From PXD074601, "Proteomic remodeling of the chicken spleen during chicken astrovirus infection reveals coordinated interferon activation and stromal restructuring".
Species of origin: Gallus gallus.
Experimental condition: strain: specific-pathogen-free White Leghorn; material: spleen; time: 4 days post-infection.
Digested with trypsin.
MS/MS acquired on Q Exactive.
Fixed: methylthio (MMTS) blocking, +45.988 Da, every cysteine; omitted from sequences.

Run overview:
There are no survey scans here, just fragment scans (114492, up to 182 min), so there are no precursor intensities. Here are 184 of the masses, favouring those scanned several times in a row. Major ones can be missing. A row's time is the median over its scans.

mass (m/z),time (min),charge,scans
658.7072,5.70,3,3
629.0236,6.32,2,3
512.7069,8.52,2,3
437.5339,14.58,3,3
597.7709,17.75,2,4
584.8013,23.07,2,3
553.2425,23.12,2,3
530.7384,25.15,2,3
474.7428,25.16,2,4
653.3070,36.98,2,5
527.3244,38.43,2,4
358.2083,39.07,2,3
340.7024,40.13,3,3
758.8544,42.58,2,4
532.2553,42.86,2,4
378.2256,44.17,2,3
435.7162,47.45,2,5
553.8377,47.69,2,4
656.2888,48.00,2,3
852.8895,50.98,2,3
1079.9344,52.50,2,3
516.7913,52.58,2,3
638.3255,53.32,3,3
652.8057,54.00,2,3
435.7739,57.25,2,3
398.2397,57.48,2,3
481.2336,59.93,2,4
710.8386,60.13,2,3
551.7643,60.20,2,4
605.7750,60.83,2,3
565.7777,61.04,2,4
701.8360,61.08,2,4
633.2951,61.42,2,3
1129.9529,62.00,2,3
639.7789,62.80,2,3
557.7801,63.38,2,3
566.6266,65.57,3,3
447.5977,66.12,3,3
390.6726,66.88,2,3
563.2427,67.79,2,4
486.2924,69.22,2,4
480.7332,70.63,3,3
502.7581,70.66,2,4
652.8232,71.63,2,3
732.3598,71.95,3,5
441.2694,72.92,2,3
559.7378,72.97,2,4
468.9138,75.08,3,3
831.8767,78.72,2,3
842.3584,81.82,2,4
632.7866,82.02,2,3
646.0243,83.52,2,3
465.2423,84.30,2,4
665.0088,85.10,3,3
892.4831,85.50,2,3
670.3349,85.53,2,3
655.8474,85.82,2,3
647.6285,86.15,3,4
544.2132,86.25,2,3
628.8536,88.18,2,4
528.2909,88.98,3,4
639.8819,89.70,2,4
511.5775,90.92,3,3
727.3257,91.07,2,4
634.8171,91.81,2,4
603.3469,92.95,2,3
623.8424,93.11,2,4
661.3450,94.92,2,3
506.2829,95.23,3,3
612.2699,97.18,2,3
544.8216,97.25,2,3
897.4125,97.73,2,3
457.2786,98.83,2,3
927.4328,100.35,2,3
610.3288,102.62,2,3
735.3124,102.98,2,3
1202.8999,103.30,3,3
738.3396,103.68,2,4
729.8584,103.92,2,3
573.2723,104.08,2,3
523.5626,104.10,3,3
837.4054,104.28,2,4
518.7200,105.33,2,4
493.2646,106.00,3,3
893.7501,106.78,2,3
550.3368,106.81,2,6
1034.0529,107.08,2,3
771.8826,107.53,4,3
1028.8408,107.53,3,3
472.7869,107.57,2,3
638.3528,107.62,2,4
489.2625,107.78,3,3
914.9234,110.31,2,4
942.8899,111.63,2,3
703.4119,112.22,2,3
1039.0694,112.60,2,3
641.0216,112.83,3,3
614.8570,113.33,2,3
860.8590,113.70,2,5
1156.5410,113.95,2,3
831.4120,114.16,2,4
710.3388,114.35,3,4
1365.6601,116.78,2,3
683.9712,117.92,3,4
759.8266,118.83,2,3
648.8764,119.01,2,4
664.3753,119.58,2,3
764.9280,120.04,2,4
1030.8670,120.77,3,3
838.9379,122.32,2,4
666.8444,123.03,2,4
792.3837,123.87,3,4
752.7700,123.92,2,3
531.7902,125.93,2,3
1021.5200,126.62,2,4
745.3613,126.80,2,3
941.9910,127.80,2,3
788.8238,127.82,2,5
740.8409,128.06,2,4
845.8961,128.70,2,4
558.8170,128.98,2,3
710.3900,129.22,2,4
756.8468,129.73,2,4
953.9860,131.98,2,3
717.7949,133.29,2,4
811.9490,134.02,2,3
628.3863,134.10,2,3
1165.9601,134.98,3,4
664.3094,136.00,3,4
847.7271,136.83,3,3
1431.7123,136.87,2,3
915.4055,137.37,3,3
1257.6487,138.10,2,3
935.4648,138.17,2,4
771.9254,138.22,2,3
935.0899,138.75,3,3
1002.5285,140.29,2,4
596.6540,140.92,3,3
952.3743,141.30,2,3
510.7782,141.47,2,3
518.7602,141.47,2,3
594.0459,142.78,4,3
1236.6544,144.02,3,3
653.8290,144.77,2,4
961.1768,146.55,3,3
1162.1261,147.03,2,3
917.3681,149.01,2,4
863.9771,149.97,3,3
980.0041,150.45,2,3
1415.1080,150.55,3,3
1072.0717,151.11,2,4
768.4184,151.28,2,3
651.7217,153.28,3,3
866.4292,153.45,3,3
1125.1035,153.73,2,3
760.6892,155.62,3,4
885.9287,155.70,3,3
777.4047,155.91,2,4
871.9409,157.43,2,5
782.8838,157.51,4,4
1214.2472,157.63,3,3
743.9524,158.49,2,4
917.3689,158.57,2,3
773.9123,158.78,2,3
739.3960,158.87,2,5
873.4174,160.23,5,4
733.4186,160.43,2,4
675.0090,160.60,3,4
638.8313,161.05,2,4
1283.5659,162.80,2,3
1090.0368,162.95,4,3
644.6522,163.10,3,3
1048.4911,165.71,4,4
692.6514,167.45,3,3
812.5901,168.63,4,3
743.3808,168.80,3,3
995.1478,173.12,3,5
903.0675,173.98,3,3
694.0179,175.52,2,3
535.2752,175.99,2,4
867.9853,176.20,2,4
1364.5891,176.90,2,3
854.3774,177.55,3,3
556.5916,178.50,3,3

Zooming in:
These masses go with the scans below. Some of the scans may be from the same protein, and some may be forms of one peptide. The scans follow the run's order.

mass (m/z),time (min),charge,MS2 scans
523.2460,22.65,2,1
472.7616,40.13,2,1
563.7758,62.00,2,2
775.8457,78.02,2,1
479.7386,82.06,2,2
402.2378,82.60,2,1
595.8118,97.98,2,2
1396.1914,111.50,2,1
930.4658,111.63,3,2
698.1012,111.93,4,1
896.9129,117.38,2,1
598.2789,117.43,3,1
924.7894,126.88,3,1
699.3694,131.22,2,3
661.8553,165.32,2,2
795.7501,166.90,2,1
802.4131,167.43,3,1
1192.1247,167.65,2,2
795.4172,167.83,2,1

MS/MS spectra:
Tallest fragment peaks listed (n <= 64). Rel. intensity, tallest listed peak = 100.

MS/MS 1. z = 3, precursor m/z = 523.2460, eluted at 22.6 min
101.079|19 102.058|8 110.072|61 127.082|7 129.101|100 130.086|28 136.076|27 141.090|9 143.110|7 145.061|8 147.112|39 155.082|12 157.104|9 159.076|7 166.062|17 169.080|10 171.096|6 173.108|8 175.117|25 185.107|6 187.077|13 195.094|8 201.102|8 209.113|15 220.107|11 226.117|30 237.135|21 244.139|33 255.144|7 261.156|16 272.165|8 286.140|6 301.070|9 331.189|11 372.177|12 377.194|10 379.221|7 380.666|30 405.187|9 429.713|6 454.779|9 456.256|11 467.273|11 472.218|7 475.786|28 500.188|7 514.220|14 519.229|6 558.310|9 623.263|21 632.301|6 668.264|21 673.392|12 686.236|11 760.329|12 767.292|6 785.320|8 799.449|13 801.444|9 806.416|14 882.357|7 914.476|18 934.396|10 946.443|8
Peak labels:
mz,ion
175.117,y1 +R
185.107,y3²⁺ +HG
145.061,b2 +SG
110.072,H immonium
Best candidate: SGGSGAEGGPGSAGIGHGR [45%]
Source protein: Zinc finger protein 503 (ZNF503, A0A3Q2U0A3), if the peptide is right

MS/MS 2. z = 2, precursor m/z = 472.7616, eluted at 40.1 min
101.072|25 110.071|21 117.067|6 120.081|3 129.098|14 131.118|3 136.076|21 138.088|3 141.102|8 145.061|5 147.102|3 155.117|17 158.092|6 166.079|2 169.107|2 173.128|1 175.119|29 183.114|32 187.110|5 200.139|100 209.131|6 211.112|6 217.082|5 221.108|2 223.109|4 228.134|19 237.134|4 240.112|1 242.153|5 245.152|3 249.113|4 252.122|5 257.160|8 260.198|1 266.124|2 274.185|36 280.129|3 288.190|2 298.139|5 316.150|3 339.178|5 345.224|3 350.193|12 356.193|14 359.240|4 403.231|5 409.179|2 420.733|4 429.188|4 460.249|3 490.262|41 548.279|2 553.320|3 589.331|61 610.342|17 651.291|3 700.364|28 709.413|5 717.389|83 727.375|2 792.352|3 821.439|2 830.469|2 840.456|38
Peak labels:
mz,ion
175.119,y1 +R
274.185,y2 +V
403.231,y3 +E
490.262,y4 +S
589.331,y5 +V
717.389,y6 +Q
830.469,y7 +L
228.134,b2 +NL
356.193,b3 +Q
158.092,y1-NH3
257.160,y2-NH3
700.364,y6-NH3
350.193,y6-H2O²⁺
200.139,a2
217.082,int. SE
298.139,int. VSE-H2O
316.150,int. VSE
101.072,Q immonium
Best candidate: NLQVSEVR [99%]
Source protein: Nucleolin (NCL, P15771)

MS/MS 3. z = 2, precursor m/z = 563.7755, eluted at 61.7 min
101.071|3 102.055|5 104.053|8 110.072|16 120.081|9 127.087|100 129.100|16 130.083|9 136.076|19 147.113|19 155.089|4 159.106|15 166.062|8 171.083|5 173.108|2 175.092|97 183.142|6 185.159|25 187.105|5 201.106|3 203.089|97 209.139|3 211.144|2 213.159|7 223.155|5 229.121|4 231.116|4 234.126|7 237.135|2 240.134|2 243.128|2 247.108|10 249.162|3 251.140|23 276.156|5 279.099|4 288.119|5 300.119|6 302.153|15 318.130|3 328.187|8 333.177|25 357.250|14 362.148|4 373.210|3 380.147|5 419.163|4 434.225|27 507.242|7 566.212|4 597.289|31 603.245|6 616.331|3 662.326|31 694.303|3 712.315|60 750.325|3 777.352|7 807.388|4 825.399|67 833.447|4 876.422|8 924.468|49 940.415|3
Peak labels:
mz,ion
147.113,y1 +K
276.156,y2 +E
333.177,y3 +G
434.225,y4 +T
597.289,y5 +Y
712.315,y6 +D
825.399,y7 +I
924.468,y8 +V
302.153,b3 +AMV
694.303,y6-H2O
807.388,y7-H2O
175.092,a2
213.159,int. VI
231.116,int. MV
279.099,int. DY
288.119,int. TGE
328.187,int. VID
380.147,int. DYT
102.055,E immonium
104.053,M immonium
136.076,Y immonium
Best candidate: AMVIDYTGEK [99%]
Source protein: Nucleolin (NCL, P15771)

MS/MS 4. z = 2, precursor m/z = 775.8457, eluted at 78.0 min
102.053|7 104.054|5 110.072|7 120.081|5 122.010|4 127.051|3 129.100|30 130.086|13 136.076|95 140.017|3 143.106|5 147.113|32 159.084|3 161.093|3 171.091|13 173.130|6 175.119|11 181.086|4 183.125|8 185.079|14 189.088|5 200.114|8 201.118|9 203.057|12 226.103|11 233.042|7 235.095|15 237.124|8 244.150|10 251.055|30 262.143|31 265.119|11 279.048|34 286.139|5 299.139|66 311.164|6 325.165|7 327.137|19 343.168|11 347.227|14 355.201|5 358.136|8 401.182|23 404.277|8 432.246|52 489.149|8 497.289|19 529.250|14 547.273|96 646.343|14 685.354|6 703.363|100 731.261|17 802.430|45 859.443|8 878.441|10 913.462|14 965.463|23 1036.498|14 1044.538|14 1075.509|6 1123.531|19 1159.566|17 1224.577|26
Peak labels:
mz,ion
147.113,y1 +K
262.143,y2 +D
432.246,y4 +GL
547.273,y5 +N(deam)
646.343,y6 +V
703.363,y7 +G
802.430,y8 +V
1044.538,y10 +NQ
1159.566,y11 +D
279.048,b2 +EC
130.086,y1-NH3
685.354,y7-H2O
913.462,y9-NH3
489.149,b4-H2O
251.055,a2
286.139,int. N(deam)GL
358.136,int. DNQ
Best candidate: ECLDNQVGVN(deam)GLDK [99%]
Source protein: Osteoclast-stimulating factor 1 (OSTF1, Q5ZJJ9)

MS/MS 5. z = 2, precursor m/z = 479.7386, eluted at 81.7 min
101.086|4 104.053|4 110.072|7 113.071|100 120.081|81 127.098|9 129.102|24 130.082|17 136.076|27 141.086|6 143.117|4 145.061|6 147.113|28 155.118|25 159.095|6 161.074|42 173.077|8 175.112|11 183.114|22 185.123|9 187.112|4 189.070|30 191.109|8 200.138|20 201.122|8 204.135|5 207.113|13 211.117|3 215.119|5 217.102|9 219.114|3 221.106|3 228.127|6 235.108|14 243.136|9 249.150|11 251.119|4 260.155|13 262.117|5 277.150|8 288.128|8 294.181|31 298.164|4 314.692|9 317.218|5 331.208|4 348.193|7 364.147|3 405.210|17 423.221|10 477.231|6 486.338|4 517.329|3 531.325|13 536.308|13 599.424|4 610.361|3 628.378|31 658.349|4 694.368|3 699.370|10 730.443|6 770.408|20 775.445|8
Peak labels:
mz,ion
147.113,y1 +K
294.181,y2 +F
423.221,y3 +E
536.308,y4 +I
699.370,y5 +Y
770.408,y6 +A
189.070,b2 +GM
129.102,y1-H2O
405.210,y3-H2O
161.074,a2
348.193,int. AYI
477.231,int. AYIE
104.053,M immonium
120.081,F immonium
136.076,Y immonium
Best candidate: GMAYIEFK [99%]
Source protein: Nucleolin (NCL, P15771)

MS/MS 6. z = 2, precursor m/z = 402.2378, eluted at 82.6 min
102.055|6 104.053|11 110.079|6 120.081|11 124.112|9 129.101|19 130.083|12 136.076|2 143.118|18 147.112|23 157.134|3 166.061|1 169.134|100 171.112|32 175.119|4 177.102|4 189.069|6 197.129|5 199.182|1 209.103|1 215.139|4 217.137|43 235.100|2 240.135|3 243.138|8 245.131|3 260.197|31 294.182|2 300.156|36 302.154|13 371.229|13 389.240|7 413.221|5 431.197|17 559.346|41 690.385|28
Peak labels:
mz,ion
147.112,y1 +K
260.197,y2 +I
389.240,y3 +E
559.346,y5 +GL
690.385,y6 +M
245.131,b2 +LM
302.154,b3 +G
129.101,y1-H2O
371.229,y3-H2O
217.137,a2
143.118,int. GL-CO
171.112,int. GL
189.069,int. MG
300.156,int. GLE
431.197,int. MGLE
102.055,E immonium
104.053,M immonium
Best candidate: LMGLEIK [99%]
Source protein: Nucleolin (NCL, P15771)

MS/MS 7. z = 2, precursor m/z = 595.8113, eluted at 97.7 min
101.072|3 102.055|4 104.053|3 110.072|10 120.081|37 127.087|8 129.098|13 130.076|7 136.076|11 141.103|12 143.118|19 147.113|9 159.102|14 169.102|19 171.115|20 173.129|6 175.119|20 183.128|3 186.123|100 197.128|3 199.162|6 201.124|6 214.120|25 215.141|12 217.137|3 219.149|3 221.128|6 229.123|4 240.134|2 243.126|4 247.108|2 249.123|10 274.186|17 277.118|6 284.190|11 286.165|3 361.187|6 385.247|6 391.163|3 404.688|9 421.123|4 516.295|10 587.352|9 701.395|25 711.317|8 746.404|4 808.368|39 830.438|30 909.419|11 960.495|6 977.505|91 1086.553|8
Peak labels:
mz,ion
175.119,y1 +R
274.186,y2 +V
587.352,y5 +ALE
701.395,y6 +N
830.438,y7 +E
977.505,y8 +F
214.120,b2 +NV
361.187,b3 +F
186.123,a2
249.123,int. FE-CO
277.118,int. FE
391.163,int. FEN
102.055,E immonium
120.081,F immonium
Best candidate: NVFENALEVR [99%]
Source protein: Nucleolin (NCL, P15771)

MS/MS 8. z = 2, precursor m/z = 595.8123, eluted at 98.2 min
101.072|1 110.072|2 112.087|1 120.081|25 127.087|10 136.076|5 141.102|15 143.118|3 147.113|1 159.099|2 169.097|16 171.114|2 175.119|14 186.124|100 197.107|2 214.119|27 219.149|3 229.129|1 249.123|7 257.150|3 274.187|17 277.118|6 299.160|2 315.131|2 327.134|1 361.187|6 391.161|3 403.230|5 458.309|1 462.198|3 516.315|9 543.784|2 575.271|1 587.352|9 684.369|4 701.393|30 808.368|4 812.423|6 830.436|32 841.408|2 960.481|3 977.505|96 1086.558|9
The same precursor as scan 7. Recurring here: that scan's b2, b3, y1, y2, y5, y6, y7 and y8.
Peak labels:
mz,ion
175.119,y1 +R
274.187,y2 +V
403.230,y3 +E
516.315,y4 +L
587.352,y5 +A
701.393,y6 +N
830.436,y7 +E
977.505,y8 +F
214.119,b2 +NV
361.187,b3 +F
684.369,y6-NH3
812.423,y7-H2O
960.481,y8-NH3
186.124,a2
249.123,int. FE-CO
277.118,int. FE
315.131,int. ENA
391.161,int. FEN
462.198,int. FENA
112.087,R-NH3 immonium
120.081,F immonium
Best candidate: NVFENALEVR [99%]
Source protein: Nucleolin (NCL, P15771)

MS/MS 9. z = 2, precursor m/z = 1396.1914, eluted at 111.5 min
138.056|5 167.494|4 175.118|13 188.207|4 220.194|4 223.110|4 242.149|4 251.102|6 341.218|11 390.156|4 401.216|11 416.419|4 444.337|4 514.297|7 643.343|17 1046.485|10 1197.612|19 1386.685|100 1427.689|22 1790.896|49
Peak labels:
mz,ion
175.118,y1 +R
401.216,y3 +PE
514.297,y4 +L
643.343,y5 +E
1427.689,y12
242.149,b2 +QL
341.218,b3 +V
1386.685,prec-NH3²⁺
Best candidate: QLVVLDEEHEGISPDELKDELPER as its M+2 isotope [90%]
Source protein: Glia maturation factor (GMFB, Q5ZJ22)

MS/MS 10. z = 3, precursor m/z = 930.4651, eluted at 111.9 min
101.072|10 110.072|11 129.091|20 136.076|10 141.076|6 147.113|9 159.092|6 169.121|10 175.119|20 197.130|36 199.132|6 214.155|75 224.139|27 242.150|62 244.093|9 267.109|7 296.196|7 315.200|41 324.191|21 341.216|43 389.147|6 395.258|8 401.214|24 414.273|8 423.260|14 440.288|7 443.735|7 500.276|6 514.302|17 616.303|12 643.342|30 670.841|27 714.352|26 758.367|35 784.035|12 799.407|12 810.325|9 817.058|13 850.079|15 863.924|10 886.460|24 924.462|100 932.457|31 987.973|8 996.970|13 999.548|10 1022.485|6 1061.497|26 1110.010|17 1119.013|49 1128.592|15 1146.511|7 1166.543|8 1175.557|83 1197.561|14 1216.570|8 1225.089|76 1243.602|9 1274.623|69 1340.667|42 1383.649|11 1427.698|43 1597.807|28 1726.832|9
Peak labels:
mz,ion
175.119,y1 +R
401.214,y3 +PE
514.302,y4 +L
643.342,y5 +E
758.367,y6 +D
886.460,y7 +K
443.735,y7²⁺
999.548,y8 +L
500.276,y8²⁺
1128.592,y9 +E
1243.602,y10 +D
1340.667,y11 +P
670.841,y11²⁺
1427.698,y12 +S
714.352,y12²⁺
1597.807,y14 +GI
799.407,y14²⁺
1726.832,y15 +E
863.924,y15²⁺
932.457,y16²⁺ +H
996.970,y17²⁺ +E
1061.497,y18²⁺ +E
1119.013,y19²⁺ +D
1175.557,y20²⁺ +L
1225.089,y21²⁺ +V
817.058,y21³⁺
1274.623,y22²⁺ +V
850.079,y22³⁺
242.150,b2 +QL
341.216,b3 +V
440.288,b4 +V
987.973,y17-H2O²⁺
1110.010,y19-H2O²⁺
1166.543,y20-H2O²⁺
1216.570,y21-NH3²⁺
224.139,b2-H2O
324.191,b3-NH3
423.260,b4-NH3
616.303,b11-H2O²⁺
101.072,a1
214.155,a2
924.462,prec-H2O³⁺
267.109,int. EH
110.072,H immonium
Best candidate: QLVVLDEEHEGISPDELKDELPER [99%]
Source protein: Glia maturation factor (GMFB, Q5ZJ22)

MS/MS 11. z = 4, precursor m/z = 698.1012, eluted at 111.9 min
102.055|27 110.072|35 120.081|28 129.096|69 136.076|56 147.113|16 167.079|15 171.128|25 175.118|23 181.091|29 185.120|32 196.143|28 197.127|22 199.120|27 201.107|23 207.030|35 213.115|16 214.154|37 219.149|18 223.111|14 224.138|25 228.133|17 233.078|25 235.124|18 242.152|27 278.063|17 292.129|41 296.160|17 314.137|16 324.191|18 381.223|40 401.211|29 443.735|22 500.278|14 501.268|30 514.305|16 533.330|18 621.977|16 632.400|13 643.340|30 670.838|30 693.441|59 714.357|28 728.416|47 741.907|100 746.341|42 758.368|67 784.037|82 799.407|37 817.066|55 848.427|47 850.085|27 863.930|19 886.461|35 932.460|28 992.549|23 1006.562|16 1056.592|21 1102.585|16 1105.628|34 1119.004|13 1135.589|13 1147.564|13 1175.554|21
The same neutral mass as scan 10, in a different charge state and at about the same time. Recurring here: scan 10's y12²⁺, y14²⁺, y15²⁺, y16²⁺, y19²⁺, y20²⁺, y21³⁺ and y22³⁺.
Peak labels:
mz,ion
175.118,y1 +R
401.211,y3 +PE
514.305,y4 +L
643.340,y5 +E
758.368,y6 +D
886.461,y7 +K
443.735,y7²⁺
296.160,y7³⁺
500.278,y8²⁺ +L
670.838,y11²⁺ +PDE
714.357,y12²⁺ +S
799.407,y14²⁺ +GI
863.930,y15²⁺ +E
932.460,y16²⁺ +H
621.977,y16³⁺
1119.004,y19²⁺ +DEE
746.341,y19³⁺
1175.554,y20²⁺ +L
784.037,y20³⁺
817.066,y21³⁺ +V
850.085,y22³⁺ +V
242.152,b2 +QL
224.138,b2-H2O
324.191,b3-NH3
214.154,a2
102.055,E immonium
110.072,H immonium
Best candidate: QLVVLDEEHEGISPDELKDELPER [99%]
Source protein: Glia maturation factor (GMFB, Q5ZJ22)
Probable co-eluting peptide: CGAESIPSELSQLPHLPHK/3 at m/z 697.01, with y1 147.113, b3 278.063, y3 381.223, y6 728.416, y9 1056.592

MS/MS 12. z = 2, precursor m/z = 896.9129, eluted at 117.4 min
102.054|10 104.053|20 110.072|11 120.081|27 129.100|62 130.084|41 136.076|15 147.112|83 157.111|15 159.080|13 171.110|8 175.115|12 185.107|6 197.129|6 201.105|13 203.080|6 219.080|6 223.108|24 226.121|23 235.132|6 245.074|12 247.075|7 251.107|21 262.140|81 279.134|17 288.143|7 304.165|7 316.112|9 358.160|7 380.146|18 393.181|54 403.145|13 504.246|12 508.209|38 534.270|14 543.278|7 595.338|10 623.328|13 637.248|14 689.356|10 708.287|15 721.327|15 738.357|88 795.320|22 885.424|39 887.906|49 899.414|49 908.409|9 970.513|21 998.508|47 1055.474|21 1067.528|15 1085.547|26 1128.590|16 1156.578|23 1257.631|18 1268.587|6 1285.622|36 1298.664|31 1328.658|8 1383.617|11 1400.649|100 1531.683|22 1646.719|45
Peak labels:
mz,ion
147.112,y1 +K
262.140,y2 +D
393.181,y3 +M
508.209,y4 +D
637.248,y5 +E
708.287,y6 +A
795.320,y7 +S
908.409,y8 +L
1055.474,y9 +F
623.328,b5
738.357,b6 +D
885.424,b7 +F
998.508,b8 +L
1085.547,b9 +S
543.278,b9²⁺
1156.578,b10 +A
1285.622,b11 +E
1400.649,b12 +D
1531.683,b13 +M
1646.719,b14 +D
130.084,y1-NH3
721.327,b6-NH3
1067.528,b9-H2O
534.270,b9-H2O²⁺
1268.587,b11-NH3
1383.617,b12-NH3
595.338,a5
970.513,a8
1128.590,a10
1257.631,a11
887.906,prec-H2O²⁺
219.080,int. DM-CO
247.075,int. DM
316.112,int. AED
403.145,int. SAED
102.054,E immonium
104.053,M immonium
120.081,F immonium
136.076,Y immonium
Best candidate: RFGYVDFLSAEDMDK [99%]
Source protein: Nucleolin (NCL, P15771)

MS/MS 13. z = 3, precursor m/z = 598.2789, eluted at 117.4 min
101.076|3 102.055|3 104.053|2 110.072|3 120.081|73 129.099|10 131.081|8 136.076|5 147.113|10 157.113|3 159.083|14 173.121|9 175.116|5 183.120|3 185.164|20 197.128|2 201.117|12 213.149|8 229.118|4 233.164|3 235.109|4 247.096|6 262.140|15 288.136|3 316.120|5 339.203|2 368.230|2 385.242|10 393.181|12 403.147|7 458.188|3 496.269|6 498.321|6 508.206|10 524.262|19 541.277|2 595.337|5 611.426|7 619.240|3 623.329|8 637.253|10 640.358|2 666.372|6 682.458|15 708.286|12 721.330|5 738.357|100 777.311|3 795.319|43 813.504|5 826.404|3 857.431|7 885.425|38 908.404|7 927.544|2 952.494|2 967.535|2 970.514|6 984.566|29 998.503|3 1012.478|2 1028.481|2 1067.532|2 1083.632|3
The same neutral mass as scan 12, at another charge and at about the same time. The peaks in common include that scan's y1, y2, y3, y4, y5, y6, y7 and y8.
Peak labels:
mz,ion
147.113,y1 +K
262.140,y2 +D
393.181,y3 +M
508.206,y4 +D
637.253,y5 +E
708.286,y6 +A
795.319,y7 +S
908.404,y8 +L
524.262,b4
623.329,b5 +V
738.357,b6 +D
885.425,b7 +F
998.503,b8 +L
619.240,y5-H2O
777.311,y7-H2O
721.330,b6-NH3
1067.532,b9-H2O
496.269,a4
595.337,a5
857.431,a7
970.514,a8
403.147,int. SAED
102.055,E immonium
104.053,M immonium
120.081,F immonium
136.076,Y immonium
Best candidate: RFGYVDFLSAEDMDK [99%]
Source protein: Nucleolin (NCL, P15771)
Probable co-eluting peptide: LVGNMALLPIR/2 at m/z 598.86, with y5 611.426, y6 682.458, y7 813.504, y8 927.544, y9 984.566, y10 1083.632

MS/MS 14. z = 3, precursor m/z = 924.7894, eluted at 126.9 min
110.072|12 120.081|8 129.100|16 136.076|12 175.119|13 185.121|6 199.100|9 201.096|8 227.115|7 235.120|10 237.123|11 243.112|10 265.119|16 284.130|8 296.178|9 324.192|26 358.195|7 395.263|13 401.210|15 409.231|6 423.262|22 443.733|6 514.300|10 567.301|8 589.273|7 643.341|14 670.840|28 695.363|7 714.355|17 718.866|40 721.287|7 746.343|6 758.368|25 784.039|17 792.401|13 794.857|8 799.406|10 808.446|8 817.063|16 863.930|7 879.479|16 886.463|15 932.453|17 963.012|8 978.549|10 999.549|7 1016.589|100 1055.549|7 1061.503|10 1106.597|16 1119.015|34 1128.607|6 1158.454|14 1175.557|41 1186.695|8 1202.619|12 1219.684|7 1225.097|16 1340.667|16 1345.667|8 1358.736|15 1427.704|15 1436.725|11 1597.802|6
Compared with scan 10, this peptide measures about 17.03 Da lighter. Recurring here: scan 10's y14, y14²⁺, y15²⁺, y16²⁺, y18²⁺, y19²⁺, y21²⁺ and y21³⁺. Shifted by that mass: scan 10's b3 to 324.192, b4 to 423.262.
Peak labels:
mz,ion
175.119,y1 +R
401.210,y3 +PE
514.300,y4 +L
643.341,y5 +E
758.368,y6 +D
886.463,y7 +K
443.733,y7²⁺
999.549,y8 +L
1340.667,y11 +PDE
670.840,y11²⁺
1427.704,y12 +S
714.355,y12²⁺
1597.802,y14 +GI
799.406,y14²⁺
863.930,y15²⁺ +E
932.453,y16²⁺ +H
1061.503,y18²⁺ +EE
1119.015,y19²⁺ +D
1225.097,y21²⁺ +VL
817.063,y21³⁺
324.192,b3 +(pyro)-QLV
423.262,b4 +V
1175.557,b10
1345.667,b12 +GI
395.263,a4
110.072,H immonium
Best candidate: (pyro)-QLVVLDEEHEGISPDELKDELPER [99%]
Source protein: Glia maturation factor (GMFB, Q5ZJ22)

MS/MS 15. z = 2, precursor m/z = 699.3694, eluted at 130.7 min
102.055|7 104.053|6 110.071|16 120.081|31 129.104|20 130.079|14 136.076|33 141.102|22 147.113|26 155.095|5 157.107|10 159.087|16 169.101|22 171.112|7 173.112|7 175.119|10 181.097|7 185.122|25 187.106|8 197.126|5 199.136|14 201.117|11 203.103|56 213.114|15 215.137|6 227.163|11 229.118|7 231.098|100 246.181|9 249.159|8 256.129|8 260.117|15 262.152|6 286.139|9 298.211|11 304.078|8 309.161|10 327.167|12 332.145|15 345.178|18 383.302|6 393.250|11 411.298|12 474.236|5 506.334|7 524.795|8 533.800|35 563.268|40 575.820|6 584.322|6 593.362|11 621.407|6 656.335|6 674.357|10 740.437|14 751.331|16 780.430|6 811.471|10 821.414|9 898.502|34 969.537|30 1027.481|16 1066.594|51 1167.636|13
Peak labels:
mz,ion
147.113,y1 +K
246.181,y2 +V
393.250,y3 +F
506.334,y4 +L
593.362,y5 +S
740.437,y6 +F
811.471,y7 +A
898.502,y8 +S
969.537,y9 +A
1066.594,y10 +P
533.800,y10²⁺
1167.636,y11 +T
584.322,y11²⁺
231.098,b2 +TE
332.145,b3 +T
129.104,y1-H2O
524.795,y10-H2O²⁺
203.103,a2
256.129,int. PAS
327.167,int. PASA
474.236,int. PASAF
102.055,E immonium
120.081,F immonium
Best candidate: TETPASAFSLFVK [99%]
Source protein: Nucleolin (NCL, P15771)

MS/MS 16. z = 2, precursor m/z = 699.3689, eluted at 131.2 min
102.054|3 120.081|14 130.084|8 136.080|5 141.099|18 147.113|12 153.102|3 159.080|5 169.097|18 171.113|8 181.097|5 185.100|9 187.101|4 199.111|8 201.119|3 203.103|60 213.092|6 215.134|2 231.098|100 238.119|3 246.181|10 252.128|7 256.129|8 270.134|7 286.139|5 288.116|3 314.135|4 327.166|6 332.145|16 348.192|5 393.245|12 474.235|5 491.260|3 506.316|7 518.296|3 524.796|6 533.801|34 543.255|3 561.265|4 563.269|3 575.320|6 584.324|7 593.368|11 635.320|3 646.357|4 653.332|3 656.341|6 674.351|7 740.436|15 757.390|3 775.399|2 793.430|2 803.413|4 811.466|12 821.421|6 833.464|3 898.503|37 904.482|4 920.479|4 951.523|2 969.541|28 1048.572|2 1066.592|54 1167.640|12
The same precursor as scan 15. Shared peaks include scan 15's y6, y7, y8, y9, y10, y10²⁺, y11 and y11²⁺.
Peak labels:
mz,ion
147.113,y1 +K
246.181,y2 +V
593.368,y5 +SLF
740.436,y6 +F
811.466,y7 +A
898.503,y8 +S
969.541,y9 +A
1066.592,y10 +P
533.801,y10²⁺
1167.640,y11 +T
584.324,y11²⁺
231.098,b2 +TE
332.145,b3 +T
130.084,y1-NH3
951.523,y9-H2O
524.796,y10-H2O²⁺
575.320,y11-H2O²⁺
314.135,b3-H2O
203.103,a2
169.097,int. PA
238.119,int. PAS-H2O
256.129,int. PAS
327.166,int. PASA
348.192,int. FSL
474.235,int. PASAF
561.265,int. PASAFS
102.054,E immonium
120.081,F immonium
Best candidate: TETPASAFSLFVK [99%]
Source protein: Nucleolin (NCL, P15771)

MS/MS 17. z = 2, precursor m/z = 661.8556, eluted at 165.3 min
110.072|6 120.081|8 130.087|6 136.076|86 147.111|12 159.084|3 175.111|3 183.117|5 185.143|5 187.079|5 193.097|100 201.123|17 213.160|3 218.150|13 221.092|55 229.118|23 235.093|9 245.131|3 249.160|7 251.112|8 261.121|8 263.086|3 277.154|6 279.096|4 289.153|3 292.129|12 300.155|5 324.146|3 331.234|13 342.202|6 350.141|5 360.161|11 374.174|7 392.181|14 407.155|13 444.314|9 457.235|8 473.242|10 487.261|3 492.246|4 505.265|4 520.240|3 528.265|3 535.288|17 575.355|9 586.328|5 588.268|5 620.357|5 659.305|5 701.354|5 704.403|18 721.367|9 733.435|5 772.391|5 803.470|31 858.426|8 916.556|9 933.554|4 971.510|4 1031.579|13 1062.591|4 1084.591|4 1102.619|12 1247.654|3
Peak labels:
mz,ion
147.111,y1 +K
218.150,y2 +A
331.234,y3 +L
444.314,y4 +L
575.355,y5 +M
704.403,y6 +E
803.470,y7 +V
916.556,y8 +I
1031.579,y9 +D
1102.619,y10 +A
221.092,b2 +GY
292.129,b3 +A
407.155,b4 +D
520.240,b5 +I
130.087,y1-NH3
201.123,y2-NH3
193.097,a2
492.246,a5
213.160,int. IV
245.131,int. ML
300.155,int. ADI
342.202,int. IVE
360.161,int. VEM
374.174,int. EML
473.242,int. IVEM
487.261,int. EMLL
136.076,Y immonium
Best candidate: GYADIVEMLLAK [99%]
Source protein: Osteoclast-stimulating factor 1 (OSTF1, Q5ZJJ9)
Probable co-eluting peptide: LDYLDLYLIHWPSGFK/3 at m/z 660.68, with b2 229.118, b3 392.181, b4 505.265, y5 535.288, y6 721.367, y7 858.426, y8 971.510, y9 1084.591, y10 1247.654

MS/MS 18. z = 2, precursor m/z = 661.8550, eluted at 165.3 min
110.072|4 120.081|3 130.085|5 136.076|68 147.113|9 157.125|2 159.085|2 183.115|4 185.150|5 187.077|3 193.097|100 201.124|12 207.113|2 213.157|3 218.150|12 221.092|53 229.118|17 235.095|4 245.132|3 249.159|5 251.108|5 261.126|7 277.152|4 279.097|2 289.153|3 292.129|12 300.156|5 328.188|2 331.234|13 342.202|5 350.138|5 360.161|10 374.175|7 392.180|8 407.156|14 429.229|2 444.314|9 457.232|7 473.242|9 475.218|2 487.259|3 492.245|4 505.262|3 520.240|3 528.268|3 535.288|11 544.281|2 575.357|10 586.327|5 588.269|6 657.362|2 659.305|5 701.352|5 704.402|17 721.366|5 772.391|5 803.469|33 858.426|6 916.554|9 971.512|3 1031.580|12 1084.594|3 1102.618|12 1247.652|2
The same precursor as scan 17 and at about the same time. Shared peaks include scan 17's y3, y4, y5, y6, y7, y8, y9 and y10.
Peak labels:
mz,ion
147.113,y1 +K
218.150,y2 +A
331.234,y3 +L
444.314,y4 +L
575.357,y5 +M
704.402,y6 +E
803.469,y7 +V
916.554,y8 +I
1031.580,y9 +D
1102.618,y10 +A
221.092,b2 +GY
292.129,b3 +A
407.156,b4 +D
520.240,b5 +I
130.085,y1-NH3
201.124,y2-NH3
193.097,a2
492.245,a5
245.132,int. ML
300.156,int. ADI
328.188,int. DIV
342.202,int. IVE
360.161,int. VEM
374.175,int. EML
457.232,int. DIVE
473.242,int. IVEM
487.259,int. EMLL
136.076,Y immonium
Best candidate: GYADIVEMLLAK [99%]
Source protein: Osteoclast-stimulating factor 1 (OSTF1, Q5ZJJ9)
Probable co-eluting peptide: LDYLDLYLIHWPSGFK/3 at m/z 660.68, with b2 229.118, b3 392.180, b4 505.262, y5 535.288, y6 721.366, y7 858.426, y8 971.512, y9 1084.594, y10 1247.652

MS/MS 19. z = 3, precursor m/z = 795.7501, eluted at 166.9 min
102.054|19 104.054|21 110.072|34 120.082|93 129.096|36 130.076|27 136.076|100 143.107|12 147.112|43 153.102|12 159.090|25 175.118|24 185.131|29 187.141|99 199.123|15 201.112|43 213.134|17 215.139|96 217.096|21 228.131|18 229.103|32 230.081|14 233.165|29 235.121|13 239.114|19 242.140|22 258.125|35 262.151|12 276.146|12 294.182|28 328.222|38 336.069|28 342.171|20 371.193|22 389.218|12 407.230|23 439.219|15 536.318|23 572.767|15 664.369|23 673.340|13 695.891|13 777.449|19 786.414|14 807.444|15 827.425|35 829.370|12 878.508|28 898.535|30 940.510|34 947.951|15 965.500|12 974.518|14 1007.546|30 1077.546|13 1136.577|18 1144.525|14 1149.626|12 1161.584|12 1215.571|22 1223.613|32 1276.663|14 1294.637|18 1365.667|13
Peak labels:
mz,ion
147.112,y1 +K
294.182,y2 +F
536.318,y4 +EL
664.369,y5 +Q
777.449,y6 +L
878.508,y7 +T
1007.546,y8 +E
1136.577,y9 +E
1223.613,y10 +S
1294.637,y11 +A
1365.667,y12 +A
215.139,b2 +TL
328.222,b3 +I
1276.663,y11-H2O
187.141,a2
371.193,int. LQE
102.054,E immonium
120.082,F immonium
136.076,Y immonium
Best candidate: TLIVNNLSYAASEETLQELFK as its M+2 isotope [50%] / TLIVN(deam)NLSYAASEETLQELFK as its M+1 isotope [30%] / TLIVNN(deam)LSYAASEETLQELFK as its M+1 isotope [20%]
Source protein: Nucleolin (NCL, P15771)

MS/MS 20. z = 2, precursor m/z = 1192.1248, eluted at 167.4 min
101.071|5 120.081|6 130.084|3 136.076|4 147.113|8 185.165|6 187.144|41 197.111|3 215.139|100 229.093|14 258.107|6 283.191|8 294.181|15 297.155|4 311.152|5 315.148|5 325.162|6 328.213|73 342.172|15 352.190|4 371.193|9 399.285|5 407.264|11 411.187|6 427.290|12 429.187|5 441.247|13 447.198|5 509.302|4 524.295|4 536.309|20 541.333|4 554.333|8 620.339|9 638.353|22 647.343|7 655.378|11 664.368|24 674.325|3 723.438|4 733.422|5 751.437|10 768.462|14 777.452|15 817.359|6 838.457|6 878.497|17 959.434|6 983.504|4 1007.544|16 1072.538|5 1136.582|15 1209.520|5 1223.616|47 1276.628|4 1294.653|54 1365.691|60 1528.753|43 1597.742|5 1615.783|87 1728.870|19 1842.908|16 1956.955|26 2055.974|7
Peak labels:
mz,ion
147.113,y1 +K
294.181,y2 +F
407.264,y3 +L
536.309,y4 +E
664.368,y5 +Q
777.452,y6 +L
878.497,y7 +T
1007.544,y8 +E
1136.582,y9 +E
1223.616,y10 +S
1294.653,y11 +A
1365.691,y12 +A
1528.753,y13 +Y
1615.783,y14 +S
1728.870,y15 +L
1842.908,y16 +N
1956.955,y17 +N
215.139,b2 +TL
427.290,b4 +IV
541.333,b5 +N
655.378,b6 +N
768.462,b7 +L
130.084,y1-NH3
647.343,y5-NH3
638.353,b6-NH3
751.437,b7-NH3
187.144,a2
229.093,int. NN
258.107,int. QE
371.193,int. LQE
441.247,int. IVNN
101.071,Q immonium
120.081,F immonium
136.076,Y immonium
Best candidate: TLIVNNLSYAASEETLQELFK [99%]
Source protein: Nucleolin (NCL, P15771)

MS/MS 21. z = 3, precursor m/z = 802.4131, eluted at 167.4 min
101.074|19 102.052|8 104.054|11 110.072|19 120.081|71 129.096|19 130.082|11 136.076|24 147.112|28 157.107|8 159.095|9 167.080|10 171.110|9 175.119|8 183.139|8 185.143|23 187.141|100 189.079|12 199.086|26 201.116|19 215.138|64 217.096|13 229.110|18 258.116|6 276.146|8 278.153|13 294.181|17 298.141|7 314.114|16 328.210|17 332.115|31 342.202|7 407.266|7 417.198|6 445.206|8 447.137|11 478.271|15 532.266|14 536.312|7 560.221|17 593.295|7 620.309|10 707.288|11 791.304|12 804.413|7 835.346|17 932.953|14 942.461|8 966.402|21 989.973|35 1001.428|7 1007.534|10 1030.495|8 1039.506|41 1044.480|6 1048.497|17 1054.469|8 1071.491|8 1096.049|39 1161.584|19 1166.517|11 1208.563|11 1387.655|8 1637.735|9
Compared with scan 20, the neutral mass is about 21.98 Da heavier. Recurring here: that scan's b2, y1, y2, y3, y4 and y8. Shifted by that mass: scan 20's y12 to 1387.655, y14 to 1637.735.
Peak labels:
mz,ion
147.112,y1 +K
294.181,y2 +F
407.266,y3 +L
536.312,y4 +E
1007.534,y8
1387.655,y12
1637.735,y14 +SY
932.953,y16²⁺ +NL
989.973,y17²⁺ +N
1039.506,y18²⁺ +V
1096.049,y19²⁺ +I
215.138,b2 +TL
1030.495,y18-H2O²⁺
187.141,a2
120.081,F immonium
136.076,Y immonium
Best candidate: TLIVNNLSYAASEETLQELFK with a sodium ion in place of a proton (+21.982 Da) (unlocalised) [90%]
Source protein: Nucleolin (NCL, P15771)

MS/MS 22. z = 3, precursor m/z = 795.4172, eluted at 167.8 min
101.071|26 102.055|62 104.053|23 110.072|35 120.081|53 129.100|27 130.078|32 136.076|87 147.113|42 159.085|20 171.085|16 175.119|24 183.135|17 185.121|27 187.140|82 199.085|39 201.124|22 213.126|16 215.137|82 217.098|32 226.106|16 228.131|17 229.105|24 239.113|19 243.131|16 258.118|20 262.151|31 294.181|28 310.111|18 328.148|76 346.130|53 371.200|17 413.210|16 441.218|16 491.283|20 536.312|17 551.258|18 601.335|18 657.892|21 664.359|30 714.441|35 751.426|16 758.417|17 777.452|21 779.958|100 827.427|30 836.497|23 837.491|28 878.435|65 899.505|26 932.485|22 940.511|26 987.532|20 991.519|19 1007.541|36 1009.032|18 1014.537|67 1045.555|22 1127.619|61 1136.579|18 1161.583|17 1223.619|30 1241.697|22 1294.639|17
Peak labels:
mz,ion
147.113,y1 +K
294.181,y2 +F
536.312,y4 +EL
664.359,y5 +Q
777.452,y6 +L
1007.541,y8 +ET
1136.579,y9 +E
1223.619,y10 +S
1294.639,y11 +A
215.137,b2 +TL
751.426,b7-NH3
837.491,b8-H2O
101.071,Q immonium
102.055,E immonium
120.081,F immonium
136.076,Y immonium
Best candidate: TLIVNNLSYAASEETLQELFK as its M+1 isotope [95%]
Source protein: Nucleolin (NCL, P15771)

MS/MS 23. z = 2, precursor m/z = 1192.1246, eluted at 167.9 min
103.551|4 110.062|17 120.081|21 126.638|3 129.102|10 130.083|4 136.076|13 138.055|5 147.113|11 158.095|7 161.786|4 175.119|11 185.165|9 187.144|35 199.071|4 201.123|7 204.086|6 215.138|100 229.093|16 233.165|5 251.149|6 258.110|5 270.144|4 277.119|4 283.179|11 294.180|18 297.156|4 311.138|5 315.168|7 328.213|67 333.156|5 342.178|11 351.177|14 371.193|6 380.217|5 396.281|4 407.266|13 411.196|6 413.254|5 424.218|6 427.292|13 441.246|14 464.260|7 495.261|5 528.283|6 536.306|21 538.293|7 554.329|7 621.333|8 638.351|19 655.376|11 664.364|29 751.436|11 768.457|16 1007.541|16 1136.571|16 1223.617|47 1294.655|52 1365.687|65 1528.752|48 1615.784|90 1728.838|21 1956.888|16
The same precursor as scan 20. Shared peaks include that scan's y5, y8, y9, y10, y11, y12, y13 and y14.
Peak labels:
mz,ion
147.113,y1 +K
294.180,y2 +F
407.266,y3 +L
536.306,y4 +E
664.364,y5 +Q
1007.541,y8 +ETL
1136.571,y9 +E
1223.617,y10 +S
1294.655,y11 +A
1365.687,y12 +A
1528.752,y13 +Y
1615.784,y14 +S
215.138,b2 +TL
427.292,b4 +IV
655.376,b6 +NN
768.457,b7 +L
129.102,y1-H2O
638.351,b6-NH3
751.436,b7-NH3
187.144,a2
201.123,int. LS
229.093,int. NN
258.110,int. QE
297.156,int. NLS-H2O
315.168,int. NLS
342.178,int. NNL
371.193,int. LQE
441.246,int. IVNN
120.081,F immonium
136.076,Y immonium
Best candidate: TLIVNNLSYAASEETLQELFK [99%]
Source protein: Nucleolin (NCL, P15771)

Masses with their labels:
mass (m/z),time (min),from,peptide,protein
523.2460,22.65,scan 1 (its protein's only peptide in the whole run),SGGSGAEGGPGSAGIGHGR (only a guess),"ZNF503, if the peptide is right (rests on one peptide)"
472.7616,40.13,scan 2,NLQVSEVR,NCL
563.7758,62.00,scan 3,AMVIDYTGEK,NCL
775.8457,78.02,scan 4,ECLDNQVGVN(deam)GLDK,OSTF1
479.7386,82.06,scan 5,GMAYIEFK,NCL
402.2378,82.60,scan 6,LMGLEIK,NCL
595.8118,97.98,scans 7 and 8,NVFENALEVR,NCL
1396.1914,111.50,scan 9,QLVVLDEEHEGISPDELKDELPER as its M+2 isotope,GMFB
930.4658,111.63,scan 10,QLVVLDEEHEGISPDELKDELPER,GMFB
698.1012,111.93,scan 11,QLVVLDEEHEGISPDELKDELPER,GMFB
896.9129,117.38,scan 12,RFGYVDFLSAEDMDK,NCL
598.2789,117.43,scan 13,RFGYVDFLSAEDMDK,NCL
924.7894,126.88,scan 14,(pyro)-QLVVLDEEHEGISPDELKDELPER,GMFB
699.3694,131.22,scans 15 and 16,TETPASAFSLFVK,NCL
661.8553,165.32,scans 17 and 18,GYADIVEMLLAK,OSTF1
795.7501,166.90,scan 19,TLIVNNLSYAASEETLQELFK as its M+2 isotope (uncertain),NCL
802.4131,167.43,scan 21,"TLIVNNLSYAASEETLQELFK and a sodium ion in place of a proton (+21.982 Da), position not fixed by the fragments",NCL
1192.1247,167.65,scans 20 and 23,TLIVNNLSYAASEETLQELFK,NCL
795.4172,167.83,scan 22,TLIVNNLSYAASEETLQELFK as its M+1 isotope,NCL

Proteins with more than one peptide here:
- Scans 2, 3, 5, 6, 7, 8, 12, 13, 15, 16, 19, 20, 21, 22 and 23: 8 peptides of Nucleolin (NCL, P15771). These scans cover residues 274-286, 309-316, 322-336, 345-351, 389-398, 409-416, 437-446 and 462-482 of its 694 residues.
- Scans 4, 17 and 18: 2 peptides of Osteoclast-stimulating factor 1 (OSTF1, Q5ZJJ9). These scans cover residues 91-104 and 151-162 of its 202 residues.